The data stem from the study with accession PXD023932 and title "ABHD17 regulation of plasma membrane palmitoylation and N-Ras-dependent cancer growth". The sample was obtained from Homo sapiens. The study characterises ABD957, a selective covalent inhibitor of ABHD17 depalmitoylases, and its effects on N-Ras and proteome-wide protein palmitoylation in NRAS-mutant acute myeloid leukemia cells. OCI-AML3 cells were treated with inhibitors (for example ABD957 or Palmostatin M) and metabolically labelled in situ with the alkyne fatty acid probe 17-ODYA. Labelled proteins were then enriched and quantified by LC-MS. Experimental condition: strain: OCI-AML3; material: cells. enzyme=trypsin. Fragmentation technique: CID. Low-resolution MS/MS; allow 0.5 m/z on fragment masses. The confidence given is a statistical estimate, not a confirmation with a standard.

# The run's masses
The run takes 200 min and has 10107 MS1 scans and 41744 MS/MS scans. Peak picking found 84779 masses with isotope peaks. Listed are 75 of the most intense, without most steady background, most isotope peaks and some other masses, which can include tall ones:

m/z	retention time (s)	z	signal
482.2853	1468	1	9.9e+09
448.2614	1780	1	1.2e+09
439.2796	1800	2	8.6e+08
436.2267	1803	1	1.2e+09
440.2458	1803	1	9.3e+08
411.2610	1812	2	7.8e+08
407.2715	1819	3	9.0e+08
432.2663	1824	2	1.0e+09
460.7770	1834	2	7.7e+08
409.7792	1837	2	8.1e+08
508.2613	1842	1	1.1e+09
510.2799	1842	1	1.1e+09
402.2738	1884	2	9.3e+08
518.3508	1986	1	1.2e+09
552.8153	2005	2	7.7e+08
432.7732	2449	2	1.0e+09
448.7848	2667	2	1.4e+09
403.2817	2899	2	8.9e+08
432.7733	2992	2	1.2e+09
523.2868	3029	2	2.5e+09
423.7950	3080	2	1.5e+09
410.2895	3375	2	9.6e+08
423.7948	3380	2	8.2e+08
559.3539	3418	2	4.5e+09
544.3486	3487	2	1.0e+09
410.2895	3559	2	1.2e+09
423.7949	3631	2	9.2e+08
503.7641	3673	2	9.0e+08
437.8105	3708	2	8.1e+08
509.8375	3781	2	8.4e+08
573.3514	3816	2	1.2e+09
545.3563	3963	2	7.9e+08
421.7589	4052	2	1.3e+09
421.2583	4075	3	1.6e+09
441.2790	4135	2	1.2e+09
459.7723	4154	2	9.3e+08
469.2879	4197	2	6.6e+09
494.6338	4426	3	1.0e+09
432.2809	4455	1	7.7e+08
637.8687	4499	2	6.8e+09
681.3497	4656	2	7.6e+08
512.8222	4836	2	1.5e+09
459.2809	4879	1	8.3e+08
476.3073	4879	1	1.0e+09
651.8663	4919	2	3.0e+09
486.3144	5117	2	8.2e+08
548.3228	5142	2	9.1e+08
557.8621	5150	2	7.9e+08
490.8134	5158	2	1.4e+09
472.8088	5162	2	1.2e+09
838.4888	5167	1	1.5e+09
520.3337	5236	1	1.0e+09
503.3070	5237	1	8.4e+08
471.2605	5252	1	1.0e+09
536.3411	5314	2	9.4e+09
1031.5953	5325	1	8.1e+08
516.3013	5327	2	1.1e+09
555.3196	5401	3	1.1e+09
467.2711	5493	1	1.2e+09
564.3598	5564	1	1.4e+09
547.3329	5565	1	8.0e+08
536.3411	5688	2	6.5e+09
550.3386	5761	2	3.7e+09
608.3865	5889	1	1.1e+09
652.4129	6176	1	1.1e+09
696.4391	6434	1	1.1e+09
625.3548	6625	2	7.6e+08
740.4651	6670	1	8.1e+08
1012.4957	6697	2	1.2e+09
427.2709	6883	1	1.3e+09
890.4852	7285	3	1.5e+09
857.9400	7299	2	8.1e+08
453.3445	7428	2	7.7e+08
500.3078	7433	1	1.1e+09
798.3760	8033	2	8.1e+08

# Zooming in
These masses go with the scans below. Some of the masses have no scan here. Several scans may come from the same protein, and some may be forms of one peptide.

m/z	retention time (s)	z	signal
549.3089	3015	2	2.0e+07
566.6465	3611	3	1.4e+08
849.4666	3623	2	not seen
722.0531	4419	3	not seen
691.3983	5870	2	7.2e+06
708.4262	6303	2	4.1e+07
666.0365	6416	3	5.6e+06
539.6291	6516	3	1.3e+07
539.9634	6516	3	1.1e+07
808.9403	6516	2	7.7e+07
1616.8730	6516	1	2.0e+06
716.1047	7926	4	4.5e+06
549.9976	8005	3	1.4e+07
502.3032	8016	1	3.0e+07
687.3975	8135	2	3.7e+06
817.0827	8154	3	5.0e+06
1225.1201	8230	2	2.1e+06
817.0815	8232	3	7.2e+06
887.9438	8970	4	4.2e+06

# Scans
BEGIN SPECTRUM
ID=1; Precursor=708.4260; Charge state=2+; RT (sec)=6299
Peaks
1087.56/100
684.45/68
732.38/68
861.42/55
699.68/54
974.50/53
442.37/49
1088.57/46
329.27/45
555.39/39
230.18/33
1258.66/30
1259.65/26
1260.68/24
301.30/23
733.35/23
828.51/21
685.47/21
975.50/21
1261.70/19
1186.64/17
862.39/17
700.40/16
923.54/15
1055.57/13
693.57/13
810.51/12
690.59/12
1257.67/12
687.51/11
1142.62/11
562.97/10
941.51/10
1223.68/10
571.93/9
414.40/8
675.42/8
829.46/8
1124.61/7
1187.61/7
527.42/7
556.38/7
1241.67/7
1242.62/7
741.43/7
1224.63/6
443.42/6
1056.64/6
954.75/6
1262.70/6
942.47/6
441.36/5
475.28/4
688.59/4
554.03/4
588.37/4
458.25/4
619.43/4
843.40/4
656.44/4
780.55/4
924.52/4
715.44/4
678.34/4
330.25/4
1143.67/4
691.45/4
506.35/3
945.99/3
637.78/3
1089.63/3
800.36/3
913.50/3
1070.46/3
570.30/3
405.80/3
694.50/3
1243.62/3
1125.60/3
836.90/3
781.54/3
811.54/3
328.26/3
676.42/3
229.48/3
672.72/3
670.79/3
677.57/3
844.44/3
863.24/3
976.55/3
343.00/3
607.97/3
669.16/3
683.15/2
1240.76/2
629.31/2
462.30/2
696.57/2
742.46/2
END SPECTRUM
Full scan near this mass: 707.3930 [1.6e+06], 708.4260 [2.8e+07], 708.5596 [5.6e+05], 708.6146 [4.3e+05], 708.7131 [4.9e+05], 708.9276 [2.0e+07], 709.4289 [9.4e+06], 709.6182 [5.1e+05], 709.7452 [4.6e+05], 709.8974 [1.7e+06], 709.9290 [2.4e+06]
Peptide call: [TMT6plex]-VLIEGSINSVR
Confidence: 0.99
Alternatives: -
Source protein: Actin-related protein 2/3 complex subunit 4 (ARPC4, P59998)
Fragment ions:
mz,ion
1087.56,y10
684.45,b4
732.38,y7
861.42,y8
699.68,precursor-H2O^2
974.50,y9
442.37,b2
1088.57,y10 isotope
329.27,b1
555.39,b3
301.30,a1
733.35,y7 isotope
828.51,b6
685.47,b4 isotope
975.50,y9 isotope
862.39,y8 isotope
700.40,precursor-NH3^2
923.54,b7-H2O
1055.57,b8
810.51,b6-H2O
1142.62,b9
941.51,b7
1223.68,b10-H2O
414.40,a2
675.42,y6
829.46,b6 isotope
1124.61,b9-H2O
527.42,a3
556.38,b3 isotope
1241.67,b10
1242.62,b10 isotope
741.43,b5
443.42,b2 isotope
1056.64,b8 isotope
942.47,b7 isotope
475.28,y4
588.37,y5
458.25,y4-NH3
843.40,y8-H2O
656.44,a4
924.52,b7-H2O isotope
715.44,y7-NH3
1143.67,b9 isotope
570.30,y5-H2O
811.54,b6-H2O isotope
676.42,y6 isotope
742.46,b5 isotope

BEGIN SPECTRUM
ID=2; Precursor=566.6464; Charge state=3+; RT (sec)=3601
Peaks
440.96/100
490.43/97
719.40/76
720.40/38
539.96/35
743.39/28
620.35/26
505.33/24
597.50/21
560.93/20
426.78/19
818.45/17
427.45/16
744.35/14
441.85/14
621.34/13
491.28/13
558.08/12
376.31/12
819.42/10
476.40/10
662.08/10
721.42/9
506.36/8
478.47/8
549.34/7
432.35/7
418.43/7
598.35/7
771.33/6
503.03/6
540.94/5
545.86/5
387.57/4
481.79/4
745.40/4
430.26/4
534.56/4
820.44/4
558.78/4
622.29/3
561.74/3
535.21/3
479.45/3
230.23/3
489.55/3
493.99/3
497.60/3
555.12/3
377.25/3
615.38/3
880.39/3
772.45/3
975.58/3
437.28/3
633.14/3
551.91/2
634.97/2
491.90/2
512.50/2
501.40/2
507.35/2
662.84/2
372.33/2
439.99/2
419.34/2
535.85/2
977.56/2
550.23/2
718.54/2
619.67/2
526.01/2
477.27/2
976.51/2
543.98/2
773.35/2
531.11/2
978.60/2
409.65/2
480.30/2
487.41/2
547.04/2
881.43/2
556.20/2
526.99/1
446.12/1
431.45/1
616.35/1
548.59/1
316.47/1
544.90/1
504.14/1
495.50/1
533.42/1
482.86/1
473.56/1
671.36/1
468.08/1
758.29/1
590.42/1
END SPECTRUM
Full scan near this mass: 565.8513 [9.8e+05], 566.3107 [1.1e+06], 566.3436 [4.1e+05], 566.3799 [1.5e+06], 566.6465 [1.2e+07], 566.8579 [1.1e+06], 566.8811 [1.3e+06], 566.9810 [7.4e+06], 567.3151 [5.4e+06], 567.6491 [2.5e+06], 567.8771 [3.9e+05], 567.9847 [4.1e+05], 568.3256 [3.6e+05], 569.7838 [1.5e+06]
Peptide call: [TMT6plex]-AEANQHVVDEK[TMT6plex]
Confidence: 0.99
Alternatives: -
Source protein: Regulator of G-protein signaling 19 (RGS19, P49795)
Fragment ions:
mz,ion
440.96,b6^2
490.43,b7^2
719.40,y4
720.40,y4 isotope
539.96,b8^2
743.39,b5
620.35,y3
505.33,y2
597.50,b9^2
560.93,precursor-H2O^3
818.45,y5
744.35,b5 isotope
621.34,y3 isotope
376.31,y1
819.42,y5 isotope
662.08,b10^2
506.36,y2 isotope
478.47,y6^2
430.26,b2
377.25,y1 isotope
615.38,b4
880.39,b6
634.97,y9^2
501.40,b3
881.43,b6 isotope
431.45,b2 isotope
616.35,b4 isotope

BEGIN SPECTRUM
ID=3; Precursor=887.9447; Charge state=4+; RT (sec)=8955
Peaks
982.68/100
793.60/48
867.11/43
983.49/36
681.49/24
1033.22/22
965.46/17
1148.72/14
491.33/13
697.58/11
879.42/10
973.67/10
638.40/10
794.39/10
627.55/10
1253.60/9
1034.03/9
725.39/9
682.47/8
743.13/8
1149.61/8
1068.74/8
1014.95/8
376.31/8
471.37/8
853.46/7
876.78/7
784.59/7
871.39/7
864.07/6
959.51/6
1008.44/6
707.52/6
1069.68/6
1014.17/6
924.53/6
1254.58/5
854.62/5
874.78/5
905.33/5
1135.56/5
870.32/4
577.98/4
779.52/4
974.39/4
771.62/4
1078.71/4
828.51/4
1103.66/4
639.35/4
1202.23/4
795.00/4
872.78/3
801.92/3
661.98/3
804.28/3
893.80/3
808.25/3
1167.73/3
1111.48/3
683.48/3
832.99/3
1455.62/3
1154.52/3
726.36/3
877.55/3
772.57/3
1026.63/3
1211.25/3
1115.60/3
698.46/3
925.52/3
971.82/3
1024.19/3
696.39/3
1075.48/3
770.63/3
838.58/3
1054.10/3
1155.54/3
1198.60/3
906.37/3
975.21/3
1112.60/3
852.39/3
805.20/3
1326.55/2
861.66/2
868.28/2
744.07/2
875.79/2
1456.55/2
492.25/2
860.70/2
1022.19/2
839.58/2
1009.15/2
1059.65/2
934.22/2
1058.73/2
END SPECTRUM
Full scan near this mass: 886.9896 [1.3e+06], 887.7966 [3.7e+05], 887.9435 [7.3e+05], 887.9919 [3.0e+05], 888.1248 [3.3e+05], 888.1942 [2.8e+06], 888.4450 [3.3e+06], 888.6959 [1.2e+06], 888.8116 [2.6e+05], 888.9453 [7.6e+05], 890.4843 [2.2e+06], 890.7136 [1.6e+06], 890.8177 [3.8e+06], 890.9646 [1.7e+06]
Peptide call: [TMT6plex]-LQPLPSC[Carbamidomethyl]EVC[Carbamidomethyl]ATPSPEEVQSWAQSFDK[TMT6plex]
Confidence: 0.99
Alternatives: -
Source protein: Regulator of G-protein signaling 19 (RGS19, P49795)
Fragment ions:
mz,ion
982.68,y15^2
793.60,b12^2
681.49,b4
1033.22,y16^2
1148.72,y18^2
491.33,y2
973.67,y15-H2O^2
638.40,y3
627.55,b9^2
1253.60,b9 or y20-H2O^2
725.39,y4
682.47,b4 isotope
743.13,b11^2
1068.74,y17^2
376.31,y1
471.37,b2
853.46,y5
924.53,y6
639.35,y3 isotope
726.36,y4 isotope
925.52,y6 isotope
492.25,y2 isotope

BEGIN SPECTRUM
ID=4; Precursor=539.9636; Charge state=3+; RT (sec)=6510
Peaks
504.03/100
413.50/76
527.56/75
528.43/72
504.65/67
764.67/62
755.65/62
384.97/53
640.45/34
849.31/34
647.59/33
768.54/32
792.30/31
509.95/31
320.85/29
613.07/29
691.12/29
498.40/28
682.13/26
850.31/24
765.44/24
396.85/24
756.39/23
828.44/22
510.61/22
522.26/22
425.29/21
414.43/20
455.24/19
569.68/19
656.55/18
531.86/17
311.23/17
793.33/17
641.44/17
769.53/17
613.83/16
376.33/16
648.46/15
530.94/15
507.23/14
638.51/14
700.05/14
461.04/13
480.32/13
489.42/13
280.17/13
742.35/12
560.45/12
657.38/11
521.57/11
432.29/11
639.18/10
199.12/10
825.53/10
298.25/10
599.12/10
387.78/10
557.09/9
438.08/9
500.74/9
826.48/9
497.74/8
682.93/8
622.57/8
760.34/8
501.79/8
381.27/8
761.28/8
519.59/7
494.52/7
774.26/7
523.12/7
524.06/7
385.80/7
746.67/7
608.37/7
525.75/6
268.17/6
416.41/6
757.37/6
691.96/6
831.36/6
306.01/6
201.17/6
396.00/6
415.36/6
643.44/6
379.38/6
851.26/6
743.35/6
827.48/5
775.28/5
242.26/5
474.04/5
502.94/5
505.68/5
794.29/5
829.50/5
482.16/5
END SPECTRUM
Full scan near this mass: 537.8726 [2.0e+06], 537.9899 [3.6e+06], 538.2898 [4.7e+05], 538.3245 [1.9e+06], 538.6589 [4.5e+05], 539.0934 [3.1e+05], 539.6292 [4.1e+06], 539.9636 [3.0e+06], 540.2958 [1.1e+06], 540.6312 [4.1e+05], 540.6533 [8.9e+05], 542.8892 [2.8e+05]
Peptide call: [TMT6plex]-ALLLQGPSQSSSEA at M+1
Confidence: 0.90
Alternatives: -
Source protein: Regulator of G-protein signaling 19 (RGS19, P49795)
Fragment ions:
mz,ion
764.67,b13^2
755.65,b13-H2O^2
640.45,b4
849.31,y9
647.59,b11-H2O^2
768.54,b5
792.30,y8
613.07,b10^2
656.55,b11^2
793.33,y8 isotope
641.44,b4 isotope
769.53,b5 isotope
700.05,b12^2
825.53,b6
608.37,y6
831.36,y9-H2O
201.17,y2-H2O

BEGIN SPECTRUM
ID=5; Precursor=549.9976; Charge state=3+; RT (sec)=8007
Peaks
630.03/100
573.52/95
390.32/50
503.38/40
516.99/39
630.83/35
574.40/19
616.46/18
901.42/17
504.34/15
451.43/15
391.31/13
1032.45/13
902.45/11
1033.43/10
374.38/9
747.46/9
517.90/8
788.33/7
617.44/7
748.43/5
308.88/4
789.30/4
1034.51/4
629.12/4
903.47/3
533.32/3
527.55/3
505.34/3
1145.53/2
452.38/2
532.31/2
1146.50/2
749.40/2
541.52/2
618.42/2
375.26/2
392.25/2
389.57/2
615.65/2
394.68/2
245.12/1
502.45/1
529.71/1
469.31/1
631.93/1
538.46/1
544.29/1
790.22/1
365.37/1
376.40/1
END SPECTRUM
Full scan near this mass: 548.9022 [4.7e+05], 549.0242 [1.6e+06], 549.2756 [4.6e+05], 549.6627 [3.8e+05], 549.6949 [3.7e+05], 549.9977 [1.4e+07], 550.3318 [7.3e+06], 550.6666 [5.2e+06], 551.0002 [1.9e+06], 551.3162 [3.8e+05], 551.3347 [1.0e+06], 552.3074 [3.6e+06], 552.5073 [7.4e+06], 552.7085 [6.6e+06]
Peptide call: not identified

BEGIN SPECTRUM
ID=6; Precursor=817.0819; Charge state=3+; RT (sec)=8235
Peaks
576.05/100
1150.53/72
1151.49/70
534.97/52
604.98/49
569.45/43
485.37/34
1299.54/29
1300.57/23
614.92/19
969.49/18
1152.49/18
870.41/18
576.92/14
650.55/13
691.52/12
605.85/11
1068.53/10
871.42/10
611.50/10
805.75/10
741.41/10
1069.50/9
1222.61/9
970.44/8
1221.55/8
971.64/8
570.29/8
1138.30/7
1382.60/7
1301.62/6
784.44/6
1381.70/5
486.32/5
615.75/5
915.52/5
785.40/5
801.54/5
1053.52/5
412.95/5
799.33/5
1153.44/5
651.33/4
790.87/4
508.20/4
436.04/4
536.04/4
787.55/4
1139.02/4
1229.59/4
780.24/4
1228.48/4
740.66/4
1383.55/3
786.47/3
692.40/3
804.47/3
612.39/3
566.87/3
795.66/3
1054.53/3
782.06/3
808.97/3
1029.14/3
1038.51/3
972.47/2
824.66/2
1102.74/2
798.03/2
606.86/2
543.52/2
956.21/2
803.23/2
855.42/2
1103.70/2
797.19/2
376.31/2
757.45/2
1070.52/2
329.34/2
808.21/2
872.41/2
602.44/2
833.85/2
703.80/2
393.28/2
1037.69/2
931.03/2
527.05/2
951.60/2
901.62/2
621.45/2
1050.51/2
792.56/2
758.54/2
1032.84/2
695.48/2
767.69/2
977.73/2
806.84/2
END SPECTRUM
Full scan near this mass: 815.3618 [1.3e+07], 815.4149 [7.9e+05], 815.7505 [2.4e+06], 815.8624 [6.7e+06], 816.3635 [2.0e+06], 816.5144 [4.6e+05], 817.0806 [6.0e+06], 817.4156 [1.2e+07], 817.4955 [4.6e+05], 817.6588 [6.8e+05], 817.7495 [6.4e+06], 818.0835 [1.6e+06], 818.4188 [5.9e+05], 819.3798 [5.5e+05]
Peptide call: [TMT6plex]-VPADT[Formyl]EVVC[Carbamidomethyl]APPTAYIDFAR
Confidence: 0.90
Alternatives: -
Source protein: Triosephosphate isomerase (TPI1, P60174)
Fragment ions:
mz,ion
576.05,y10^2
1150.53,y10
534.97,b8^2
485.37,b7^2
1299.54,b10
1300.57,b10 isotope
614.92,b9^2
969.49,b7
870.41,b6
650.55,b10^2
691.52,y12^2
1068.53,b8
871.42,b6 isotope
611.50,y11^2
741.41,b5
970.44,b7 isotope
1221.55,y11
784.44,y6
1381.70,y12
1053.52,y9
508.20,y4
1228.48,b9
1054.53,y9 isotope
855.42,y7
329.34,b1
393.28,y3
1050.51,b8-H2O

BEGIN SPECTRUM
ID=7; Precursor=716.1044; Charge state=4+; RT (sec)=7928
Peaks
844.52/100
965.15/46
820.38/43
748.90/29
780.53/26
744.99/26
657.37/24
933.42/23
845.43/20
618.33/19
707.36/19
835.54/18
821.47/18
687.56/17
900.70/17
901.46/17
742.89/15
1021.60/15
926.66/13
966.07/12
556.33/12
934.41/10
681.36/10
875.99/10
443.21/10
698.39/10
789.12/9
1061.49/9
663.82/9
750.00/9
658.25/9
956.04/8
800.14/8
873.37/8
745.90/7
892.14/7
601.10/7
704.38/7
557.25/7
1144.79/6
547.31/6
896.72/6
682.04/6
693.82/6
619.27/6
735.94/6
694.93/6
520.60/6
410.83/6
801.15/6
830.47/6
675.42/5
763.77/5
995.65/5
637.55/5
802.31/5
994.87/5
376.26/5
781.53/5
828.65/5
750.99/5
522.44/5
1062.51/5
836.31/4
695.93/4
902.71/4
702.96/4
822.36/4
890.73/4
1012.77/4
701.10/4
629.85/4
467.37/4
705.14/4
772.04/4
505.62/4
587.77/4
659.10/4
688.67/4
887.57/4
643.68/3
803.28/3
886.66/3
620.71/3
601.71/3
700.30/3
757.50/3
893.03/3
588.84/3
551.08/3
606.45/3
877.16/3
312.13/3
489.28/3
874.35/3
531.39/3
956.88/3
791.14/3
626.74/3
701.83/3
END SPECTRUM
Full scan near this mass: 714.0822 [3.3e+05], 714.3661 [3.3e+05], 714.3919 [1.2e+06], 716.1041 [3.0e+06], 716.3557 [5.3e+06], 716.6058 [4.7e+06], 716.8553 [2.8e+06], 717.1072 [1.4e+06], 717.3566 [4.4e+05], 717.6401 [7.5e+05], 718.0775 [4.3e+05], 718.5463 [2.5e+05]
Peptide call: [TMT6plex]-MQEPSAHTFDDAQLQIYTLMHR
Confidence: 0.99
Alternatives: -
Source protein: Regulator of G-protein signaling 19 (RGS19, P49795)
Fragment ions:
mz,ion
844.52,b13^2
965.15,b15^2
820.38,y6
748.90,y19^3
780.53,b12^2
744.99,y12^2 or b11^2
657.37,y5
933.42,y7
618.33,b3
835.54,b13-H2O^2
821.47,y6 isotope
1021.60,b16^2 or y17-H2O^2
926.66,y15^2
556.33,y4
934.41,y7 isotope
875.99,y14^2
443.21,y3
698.39,b4-NH3
1061.49,y8
663.82,y16^3
658.25,y5 isotope
956.04,b15-H2O^2
873.37,b6
619.27,b3 isotope
1062.51,y8 isotope
312.13,y2
489.28,b2
874.35,b6 isotope

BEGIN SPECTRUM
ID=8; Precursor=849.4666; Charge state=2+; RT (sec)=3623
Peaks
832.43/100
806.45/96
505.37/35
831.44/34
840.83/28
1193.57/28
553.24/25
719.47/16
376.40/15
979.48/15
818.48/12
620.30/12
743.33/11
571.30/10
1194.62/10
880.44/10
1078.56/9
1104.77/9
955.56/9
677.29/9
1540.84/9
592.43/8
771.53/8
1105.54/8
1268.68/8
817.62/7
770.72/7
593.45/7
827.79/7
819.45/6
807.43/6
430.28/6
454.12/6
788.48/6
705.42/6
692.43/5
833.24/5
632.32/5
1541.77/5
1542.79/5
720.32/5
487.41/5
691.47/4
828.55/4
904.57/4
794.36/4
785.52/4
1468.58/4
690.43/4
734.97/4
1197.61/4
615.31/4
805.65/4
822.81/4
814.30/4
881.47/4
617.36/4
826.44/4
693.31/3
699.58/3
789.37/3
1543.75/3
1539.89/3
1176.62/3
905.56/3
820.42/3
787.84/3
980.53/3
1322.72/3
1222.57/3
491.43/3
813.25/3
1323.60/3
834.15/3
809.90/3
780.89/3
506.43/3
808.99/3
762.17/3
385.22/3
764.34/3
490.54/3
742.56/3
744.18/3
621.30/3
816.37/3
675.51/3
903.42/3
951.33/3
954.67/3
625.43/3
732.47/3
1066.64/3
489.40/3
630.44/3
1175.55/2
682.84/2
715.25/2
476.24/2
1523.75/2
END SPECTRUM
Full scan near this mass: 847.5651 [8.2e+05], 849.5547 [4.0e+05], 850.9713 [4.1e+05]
Same neutral mass as scan 2, at another charge and at about the same time. Shared peaks include scan 2's b4, b5, b6, y1, y2, y3, y4 and y5.
Peptide call: [TMT6plex]-AEANQHVVDEK[TMT6plex]
Confidence: 0.99
Alternatives: -
Source protein: Regulator of G-protein signaling 19 (RGS19, P49795)
Fragment ions:
mz,ion
505.37,y2
1193.57,b9
719.47,y4
376.40,y1
979.48,b7
818.48,y5
620.30,y3
743.33,b5
1194.62,b9 isotope
880.44,b6
1078.56,b8
955.56,y6
1268.68,y9
819.45,y5 isotope
430.28,b2
720.32,y4 isotope
1197.61,y8
615.31,b4
881.47,b6 isotope
1176.62,b9-NH3
980.53,b7 isotope
1322.72,b10
1323.60,b10 isotope
506.43,y2 isotope
744.18,b5 isotope
621.30,y3 isotope
1066.64,y7-NH3
1175.55,b9-H2O

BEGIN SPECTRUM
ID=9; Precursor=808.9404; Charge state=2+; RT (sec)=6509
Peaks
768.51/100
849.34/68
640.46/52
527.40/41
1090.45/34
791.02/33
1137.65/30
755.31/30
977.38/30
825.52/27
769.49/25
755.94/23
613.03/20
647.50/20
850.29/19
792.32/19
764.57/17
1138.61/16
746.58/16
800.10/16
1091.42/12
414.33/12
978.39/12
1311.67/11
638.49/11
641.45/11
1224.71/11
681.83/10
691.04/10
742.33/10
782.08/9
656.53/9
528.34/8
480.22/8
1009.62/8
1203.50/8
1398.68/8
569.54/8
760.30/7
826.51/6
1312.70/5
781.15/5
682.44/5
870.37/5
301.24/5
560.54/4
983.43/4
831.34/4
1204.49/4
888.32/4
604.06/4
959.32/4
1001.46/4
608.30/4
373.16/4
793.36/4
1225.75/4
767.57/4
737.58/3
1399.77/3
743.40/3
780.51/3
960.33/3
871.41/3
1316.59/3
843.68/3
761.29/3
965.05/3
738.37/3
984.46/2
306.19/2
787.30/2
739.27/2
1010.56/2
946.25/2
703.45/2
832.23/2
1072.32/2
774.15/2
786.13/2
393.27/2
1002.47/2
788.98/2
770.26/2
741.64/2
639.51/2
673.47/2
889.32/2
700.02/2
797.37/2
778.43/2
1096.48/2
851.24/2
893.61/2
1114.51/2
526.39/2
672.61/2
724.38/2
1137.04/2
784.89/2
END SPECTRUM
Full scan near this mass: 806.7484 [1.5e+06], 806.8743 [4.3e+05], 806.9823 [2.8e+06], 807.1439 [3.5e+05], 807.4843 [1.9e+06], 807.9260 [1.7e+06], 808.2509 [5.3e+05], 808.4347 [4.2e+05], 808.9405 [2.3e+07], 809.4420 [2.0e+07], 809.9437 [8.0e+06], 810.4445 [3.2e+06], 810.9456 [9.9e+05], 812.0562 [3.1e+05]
Peptide call: [TMT6plex]-ALLLQGPSQSSSEA
Confidence: 0.99
Alternatives: -
Source protein: Regulator of G-protein signaling 19 (RGS19, P49795)
Fragment ions:
mz,ion
768.51,b5
849.34,y9
640.46,b4
527.40,b3
1090.45,y11
1137.65,b9
977.38,y10
825.52,b6
769.49,b5 isotope
850.29,y9 isotope
792.32,y8
1138.61,b9 isotope
800.10,precursor-H2O^2
1091.42,y11 isotope
414.33,b2
978.39,y10 isotope
1311.67,b11
641.45,b4 isotope
1224.71,b10
528.34,b3 isotope
480.22,y5
1009.62,b8
1203.50,y12
1398.68,b12
826.51,b6 isotope
1312.70,b11 isotope
301.24,b1
831.34,y9-H2O
1204.49,y12 isotope
959.32,y10-H2O
608.30,y6
793.36,y8 isotope
1225.75,b10 isotope
1399.77,b12 isotope
1316.59,y13
306.19,y3
1010.56,b8 isotope
393.27,y4

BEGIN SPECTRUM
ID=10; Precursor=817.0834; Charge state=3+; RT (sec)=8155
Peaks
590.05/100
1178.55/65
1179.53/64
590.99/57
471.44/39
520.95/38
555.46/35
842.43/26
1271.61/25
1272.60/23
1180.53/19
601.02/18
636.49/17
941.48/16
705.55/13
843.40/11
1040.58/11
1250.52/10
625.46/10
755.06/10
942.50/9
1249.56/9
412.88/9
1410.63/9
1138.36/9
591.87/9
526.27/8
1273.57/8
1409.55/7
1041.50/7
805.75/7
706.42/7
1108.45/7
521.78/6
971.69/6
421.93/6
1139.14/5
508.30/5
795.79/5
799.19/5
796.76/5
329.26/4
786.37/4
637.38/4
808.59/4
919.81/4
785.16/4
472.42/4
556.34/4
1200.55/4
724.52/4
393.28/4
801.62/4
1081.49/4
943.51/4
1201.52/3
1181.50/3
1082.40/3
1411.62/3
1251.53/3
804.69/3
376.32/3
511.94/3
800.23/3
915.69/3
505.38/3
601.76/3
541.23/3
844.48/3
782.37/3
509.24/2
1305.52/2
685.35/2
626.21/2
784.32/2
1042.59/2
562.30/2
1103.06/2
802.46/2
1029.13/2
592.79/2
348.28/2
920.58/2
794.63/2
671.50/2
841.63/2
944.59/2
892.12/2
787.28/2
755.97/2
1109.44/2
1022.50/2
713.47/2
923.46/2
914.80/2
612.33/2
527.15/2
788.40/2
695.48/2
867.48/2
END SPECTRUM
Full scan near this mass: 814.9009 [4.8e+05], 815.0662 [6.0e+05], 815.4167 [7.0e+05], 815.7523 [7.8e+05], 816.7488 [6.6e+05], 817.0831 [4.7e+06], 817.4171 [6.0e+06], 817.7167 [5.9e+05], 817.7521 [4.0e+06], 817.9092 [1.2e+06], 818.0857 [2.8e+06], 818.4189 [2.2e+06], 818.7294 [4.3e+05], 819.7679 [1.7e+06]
The same precursor as scan 6. A modification may sit on another residue here, which would move the fragments between the two sites. Shared peaks include that scan's b1, y3, y4 and y6.
Peptide call: [TMT6plex]-VPADTEVVC[Carbamidomethyl]APPT[Formyl]AYIDFAR
Confidence: 0.85
Alternatives: -
Source protein: Triosephosphate isomerase (TPI1, P60174)
Fragment ions:
mz,ion
590.05,y10^2
1178.55,y10
471.44,b7^2
520.95,b8^2
842.43,b6
1271.61,b10
1272.60,b10 isotope
601.02,b9^2
636.49,b10^2
941.48,b7
705.55,y12^2
843.40,b6 isotope
1040.58,b8
625.46,y11^2
755.06,y13^2
942.50,b7 isotope
1249.56,y11
1138.36,b19^2
1409.55,y12
1041.50,b8 isotope
508.30,y4
329.26,b1
1200.55,b9
393.28,y3
1081.49,y9
1201.52,b9 isotope
509.24,y4 isotope
784.32,y6
713.47,b5
612.33,b4

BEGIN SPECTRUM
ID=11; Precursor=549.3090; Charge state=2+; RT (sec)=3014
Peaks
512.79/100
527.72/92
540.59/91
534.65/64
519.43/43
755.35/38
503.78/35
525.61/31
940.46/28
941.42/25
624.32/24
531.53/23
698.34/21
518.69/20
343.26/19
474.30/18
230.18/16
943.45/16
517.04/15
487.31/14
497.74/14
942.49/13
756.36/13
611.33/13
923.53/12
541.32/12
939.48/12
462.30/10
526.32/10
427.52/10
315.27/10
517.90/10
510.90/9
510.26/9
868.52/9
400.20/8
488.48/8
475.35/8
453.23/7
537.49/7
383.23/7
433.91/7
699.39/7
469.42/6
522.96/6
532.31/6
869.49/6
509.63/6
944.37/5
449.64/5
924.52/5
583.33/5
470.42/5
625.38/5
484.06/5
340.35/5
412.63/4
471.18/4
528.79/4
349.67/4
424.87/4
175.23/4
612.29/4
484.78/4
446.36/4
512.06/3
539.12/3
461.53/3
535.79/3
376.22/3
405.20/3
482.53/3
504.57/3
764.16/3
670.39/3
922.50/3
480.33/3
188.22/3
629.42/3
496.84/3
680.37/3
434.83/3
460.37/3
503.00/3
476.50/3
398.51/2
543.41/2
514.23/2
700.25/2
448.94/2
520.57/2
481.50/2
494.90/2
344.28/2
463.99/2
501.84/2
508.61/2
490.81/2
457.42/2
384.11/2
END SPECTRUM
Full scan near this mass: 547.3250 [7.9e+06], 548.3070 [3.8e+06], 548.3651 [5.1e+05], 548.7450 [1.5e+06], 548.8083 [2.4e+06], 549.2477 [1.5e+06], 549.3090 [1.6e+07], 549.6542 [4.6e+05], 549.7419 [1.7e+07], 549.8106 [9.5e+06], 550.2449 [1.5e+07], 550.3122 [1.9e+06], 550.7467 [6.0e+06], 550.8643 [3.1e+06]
Peptide call: [TMT6plex]-LMHSPAGR
Confidence: 0.99
Alternatives: -
Source protein: Regulator of G-protein signaling 19 (RGS19, P49795)
Fragment ions:
mz,ion
540.59,precursor-H2O^2
755.35,y7
624.32,y6
698.34,b4
343.26,b1
474.30,b2
487.31,y5
756.36,y7 isotope
611.33,b3
923.53,b7
462.30,b7^2
315.27,a1
400.20,y4
383.23,y4-NH3
699.39,b4 isotope
924.52,b7 isotope
583.33,a3
625.38,y6 isotope
175.23,y1
612.29,b3 isotope
446.36,a2
670.39,a4
680.37,b4-H2O
384.11,y4-NH3 isotope

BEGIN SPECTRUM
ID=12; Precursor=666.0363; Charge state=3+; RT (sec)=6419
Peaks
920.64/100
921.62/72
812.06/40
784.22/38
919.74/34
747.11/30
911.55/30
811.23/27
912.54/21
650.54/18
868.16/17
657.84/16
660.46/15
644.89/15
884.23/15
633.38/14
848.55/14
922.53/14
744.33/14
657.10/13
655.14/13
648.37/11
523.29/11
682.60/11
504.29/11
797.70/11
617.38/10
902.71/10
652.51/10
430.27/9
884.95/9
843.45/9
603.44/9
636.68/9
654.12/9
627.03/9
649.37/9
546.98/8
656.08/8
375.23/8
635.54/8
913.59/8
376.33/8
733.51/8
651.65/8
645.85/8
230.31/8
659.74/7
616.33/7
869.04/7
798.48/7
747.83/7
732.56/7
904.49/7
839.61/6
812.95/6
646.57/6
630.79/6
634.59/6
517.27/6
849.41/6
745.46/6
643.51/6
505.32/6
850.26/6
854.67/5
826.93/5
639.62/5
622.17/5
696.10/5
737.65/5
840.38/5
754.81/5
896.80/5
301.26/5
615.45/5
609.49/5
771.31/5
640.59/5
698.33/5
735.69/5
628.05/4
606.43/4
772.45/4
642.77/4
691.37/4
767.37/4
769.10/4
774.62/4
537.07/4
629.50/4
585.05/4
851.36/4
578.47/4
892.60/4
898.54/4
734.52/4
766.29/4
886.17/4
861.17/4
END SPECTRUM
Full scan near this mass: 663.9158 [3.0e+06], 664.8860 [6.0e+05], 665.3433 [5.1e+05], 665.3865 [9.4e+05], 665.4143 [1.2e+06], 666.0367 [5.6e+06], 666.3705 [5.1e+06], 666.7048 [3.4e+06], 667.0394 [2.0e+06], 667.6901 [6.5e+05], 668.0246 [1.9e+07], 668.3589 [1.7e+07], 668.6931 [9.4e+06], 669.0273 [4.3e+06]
Peptide call: [TMT6plex]-AEWQVYK[TMT6plex]EEISR
Confidence: 0.99
Alternatives: -
Source protein: Transcription factor A, mitochondrial (TFAM, Q00059)
Fragment ions:
mz,ion
784.22,y10^2
747.11,b8^2
911.55,b11^2
868.16,b10^2
633.38,y5
848.55,y11^2
744.33,b4
523.29,y10^3
682.60,b7^2
504.29,y4
902.71,b11-H2O^2
430.27,b2
843.45,b5
627.03,y8^2
375.23,y3
745.46,b4 isotope
301.26,b1

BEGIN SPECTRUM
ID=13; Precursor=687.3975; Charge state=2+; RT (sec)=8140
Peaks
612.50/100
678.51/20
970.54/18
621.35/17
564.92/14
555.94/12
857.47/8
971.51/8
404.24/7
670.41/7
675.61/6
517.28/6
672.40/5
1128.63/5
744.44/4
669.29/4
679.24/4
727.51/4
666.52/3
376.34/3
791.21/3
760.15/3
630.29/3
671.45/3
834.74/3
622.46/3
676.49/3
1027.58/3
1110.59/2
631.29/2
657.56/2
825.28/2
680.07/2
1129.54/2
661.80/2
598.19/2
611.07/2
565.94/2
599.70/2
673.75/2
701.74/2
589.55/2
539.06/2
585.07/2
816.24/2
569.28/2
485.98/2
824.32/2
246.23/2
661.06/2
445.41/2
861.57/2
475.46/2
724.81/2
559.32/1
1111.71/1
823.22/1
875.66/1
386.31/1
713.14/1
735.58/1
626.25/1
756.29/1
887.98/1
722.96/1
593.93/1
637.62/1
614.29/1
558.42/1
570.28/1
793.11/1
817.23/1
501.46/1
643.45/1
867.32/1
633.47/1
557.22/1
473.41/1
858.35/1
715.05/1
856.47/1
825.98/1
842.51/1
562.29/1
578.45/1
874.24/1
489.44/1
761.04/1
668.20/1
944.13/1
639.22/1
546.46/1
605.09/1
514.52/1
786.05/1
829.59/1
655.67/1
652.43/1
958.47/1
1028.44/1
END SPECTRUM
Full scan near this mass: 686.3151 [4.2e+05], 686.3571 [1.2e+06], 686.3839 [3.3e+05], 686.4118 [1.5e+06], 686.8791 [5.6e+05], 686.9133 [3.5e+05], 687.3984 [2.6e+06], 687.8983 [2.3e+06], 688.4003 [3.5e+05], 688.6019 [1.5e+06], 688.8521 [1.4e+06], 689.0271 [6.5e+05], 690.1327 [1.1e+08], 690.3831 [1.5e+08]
Peptide call: [TMT6plex]-QSLGELIGTLN
Confidence: 0.99
Alternatives: -
Source protein: Triosephosphate isomerase (TPI1, P60174)
Fragment ions:
mz,ion
678.51,precursor-H2O^2
970.54,b7
857.47,b6
971.51,b7 isotope
404.24,y4
517.28,y5
1128.63,b9
744.44,b5
630.29,y6
1027.58,b8
1110.59,b9-H2O
1129.54,b9 isotope
1111.71,b9-H2O isotope
858.35,b6 isotope
1028.44,b8 isotope

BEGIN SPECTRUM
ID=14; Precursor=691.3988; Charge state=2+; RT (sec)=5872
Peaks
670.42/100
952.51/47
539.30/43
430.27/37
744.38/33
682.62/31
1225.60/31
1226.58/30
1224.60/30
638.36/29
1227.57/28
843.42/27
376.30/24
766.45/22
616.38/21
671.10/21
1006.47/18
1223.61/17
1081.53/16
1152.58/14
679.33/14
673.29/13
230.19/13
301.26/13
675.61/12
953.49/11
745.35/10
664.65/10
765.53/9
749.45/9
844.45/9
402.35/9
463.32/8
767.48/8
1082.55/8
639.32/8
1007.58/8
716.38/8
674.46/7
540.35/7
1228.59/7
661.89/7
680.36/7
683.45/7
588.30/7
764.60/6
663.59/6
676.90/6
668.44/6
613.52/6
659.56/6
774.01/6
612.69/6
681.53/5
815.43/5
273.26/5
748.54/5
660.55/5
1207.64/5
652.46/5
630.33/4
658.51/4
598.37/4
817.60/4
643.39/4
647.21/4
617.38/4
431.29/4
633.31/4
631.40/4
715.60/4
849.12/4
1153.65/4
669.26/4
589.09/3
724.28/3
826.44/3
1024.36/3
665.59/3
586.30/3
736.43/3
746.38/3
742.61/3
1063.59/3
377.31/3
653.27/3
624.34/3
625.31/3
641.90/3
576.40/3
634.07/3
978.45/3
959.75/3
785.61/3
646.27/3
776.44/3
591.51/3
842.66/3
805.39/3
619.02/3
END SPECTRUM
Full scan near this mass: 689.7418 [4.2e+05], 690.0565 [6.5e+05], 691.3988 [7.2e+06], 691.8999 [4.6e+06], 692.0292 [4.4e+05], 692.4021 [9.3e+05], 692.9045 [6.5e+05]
Compared with scan 12, this peptide measures about 614.30 Da lighter. Shared peaks include scan 12's b1, b2, b4 and b5.
Peptide call: [TMT6plex]-AEWQVYK[TMT6plex]
Confidence: 0.99
Alternatives: -
Source protein: Transcription factor A, mitochondrial (TFAM, Q00059)
Fragment ions:
mz,ion
952.51,y5
539.30,y2
430.27,b2
744.38,b4
682.62,precursor-H2O^2
638.36,y3
843.42,b5
376.30,y1
766.45,y4
616.38,b3
1006.47,b6
1081.53,y6
301.26,b1
953.49,y5 isotope
745.35,b4 isotope
749.45,y4-NH3
844.45,b5 isotope
402.35,a2
767.48,y4 isotope
1082.55,y6 isotope
639.32,y3 isotope
1007.58,b6 isotope
716.38,a4
540.35,y2 isotope
588.30,a3
815.43,a5
273.26,a1
598.37,b3-H2O
617.38,b3 isotope
431.29,b2 isotope
826.44,b5-NH3
1063.59,y6-H2O
377.31,y1 isotope

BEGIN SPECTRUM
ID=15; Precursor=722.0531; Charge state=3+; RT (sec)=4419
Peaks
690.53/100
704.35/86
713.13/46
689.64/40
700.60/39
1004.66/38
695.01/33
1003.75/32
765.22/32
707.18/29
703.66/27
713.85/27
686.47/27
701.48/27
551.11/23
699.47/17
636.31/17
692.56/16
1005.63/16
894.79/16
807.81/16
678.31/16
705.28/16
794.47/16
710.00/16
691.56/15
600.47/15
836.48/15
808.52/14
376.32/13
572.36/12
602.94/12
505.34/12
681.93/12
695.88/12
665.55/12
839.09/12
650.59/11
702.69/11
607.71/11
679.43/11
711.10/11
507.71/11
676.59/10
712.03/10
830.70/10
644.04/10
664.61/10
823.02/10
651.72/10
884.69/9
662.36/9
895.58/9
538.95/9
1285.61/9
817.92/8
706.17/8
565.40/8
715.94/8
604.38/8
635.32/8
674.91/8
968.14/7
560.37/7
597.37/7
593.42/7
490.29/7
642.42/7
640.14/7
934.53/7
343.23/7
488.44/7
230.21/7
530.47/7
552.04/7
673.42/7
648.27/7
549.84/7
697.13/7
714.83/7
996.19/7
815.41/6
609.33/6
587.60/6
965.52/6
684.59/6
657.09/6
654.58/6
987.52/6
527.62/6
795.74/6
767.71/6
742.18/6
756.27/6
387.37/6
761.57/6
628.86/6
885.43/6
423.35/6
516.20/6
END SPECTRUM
Peptide call: [TMT6plex]-EEK[TMT6plex]PAGEEAEMEK[TMT6plex]
Confidence: 0.99
Alternatives: -
Source protein: CapZ-interacting protein (RCSD1, Q6JBY9)
Fragment ions:
mz,ion
700.60,b9^2
765.22,y4 or b10^2
636.31,y3
600.47,b7^2
836.48,y5
376.32,y1
602.94,y12^3 or y9-H2O^2
505.34,y2
839.09,y11^2
965.52,y6
423.35,b3^2

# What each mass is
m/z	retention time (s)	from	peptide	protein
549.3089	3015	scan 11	[TMT6plex]-LMHSPAGR	RGS19
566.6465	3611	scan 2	[TMT6plex]-AEANQHVVDEK[TMT6plex]	RGS19
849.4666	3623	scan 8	[TMT6plex]-AEANQHVVDEK[TMT6plex]	RGS19
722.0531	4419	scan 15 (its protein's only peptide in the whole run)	[TMT6plex]-EEK[TMT6plex]PAGEEAEMEK[TMT6plex]	RCSD1 (rests on one peptide)
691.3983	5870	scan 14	[TMT6plex]-AEWQVYK[TMT6plex]	TFAM
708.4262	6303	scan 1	[TMT6plex]-VLIEGSINSVR	ARPC4
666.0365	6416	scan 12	[TMT6plex]-AEWQVYK[TMT6plex]EEISR	TFAM
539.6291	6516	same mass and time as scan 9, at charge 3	[TMT6plex]-ALLLQGPSQSSSEA	RGS19
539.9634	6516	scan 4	[TMT6plex]-ALLLQGPSQSSSEA at M+1	RGS19
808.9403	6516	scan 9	[TMT6plex]-ALLLQGPSQSSSEA	RGS19
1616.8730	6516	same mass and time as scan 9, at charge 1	[TMT6plex]-ALLLQGPSQSSSEA	RGS19
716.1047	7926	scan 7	[TMT6plex]-MQEPSAHTFDDAQLQIYTLMHR	RGS19
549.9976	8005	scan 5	unknown	-
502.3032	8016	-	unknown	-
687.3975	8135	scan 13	[TMT6plex]-QSLGELIGTLN	TPI1
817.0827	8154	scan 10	[TMT6plex]-VPADTEVVC[Carbamidomethyl]APPT[Formyl]AYIDFAR	TPI1
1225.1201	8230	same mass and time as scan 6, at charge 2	[TMT6plex]-VPADT[Formyl]EVVC[Carbamidomethyl]APPTAYIDFAR	TPI1
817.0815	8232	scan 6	[TMT6plex]-VPADT[Formyl]EVVC[Carbamidomethyl]APPTAYIDFAR	TPI1
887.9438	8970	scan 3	[TMT6plex]-LQPLPSC[Carbamidomethyl]EVC[Carbamidomethyl]ATPSPEEVQSWAQSFDK[TMT6plex]	RGS19

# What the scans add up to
- Scans 2, 3, 4, 7, 8, 9 and 11: 5 peptides of Regulator of G-protein signaling 19 (RGS19, P49795). These scans cover residues 67-101, 128-138, 169-190 and 204-217 of its 217 residues.
- Scans 6, 10 and 13: 2 peptides of Triosephosphate isomerase (TPI1, P60174). These scans cover residues 20-30 and 34-53 of its 249 residues.
- Scans 12 and 14: 2 peptides of Transcription factor A, mitochondrial (TFAM, Q00059). These scans cover residues 105-116 of its 246 residues.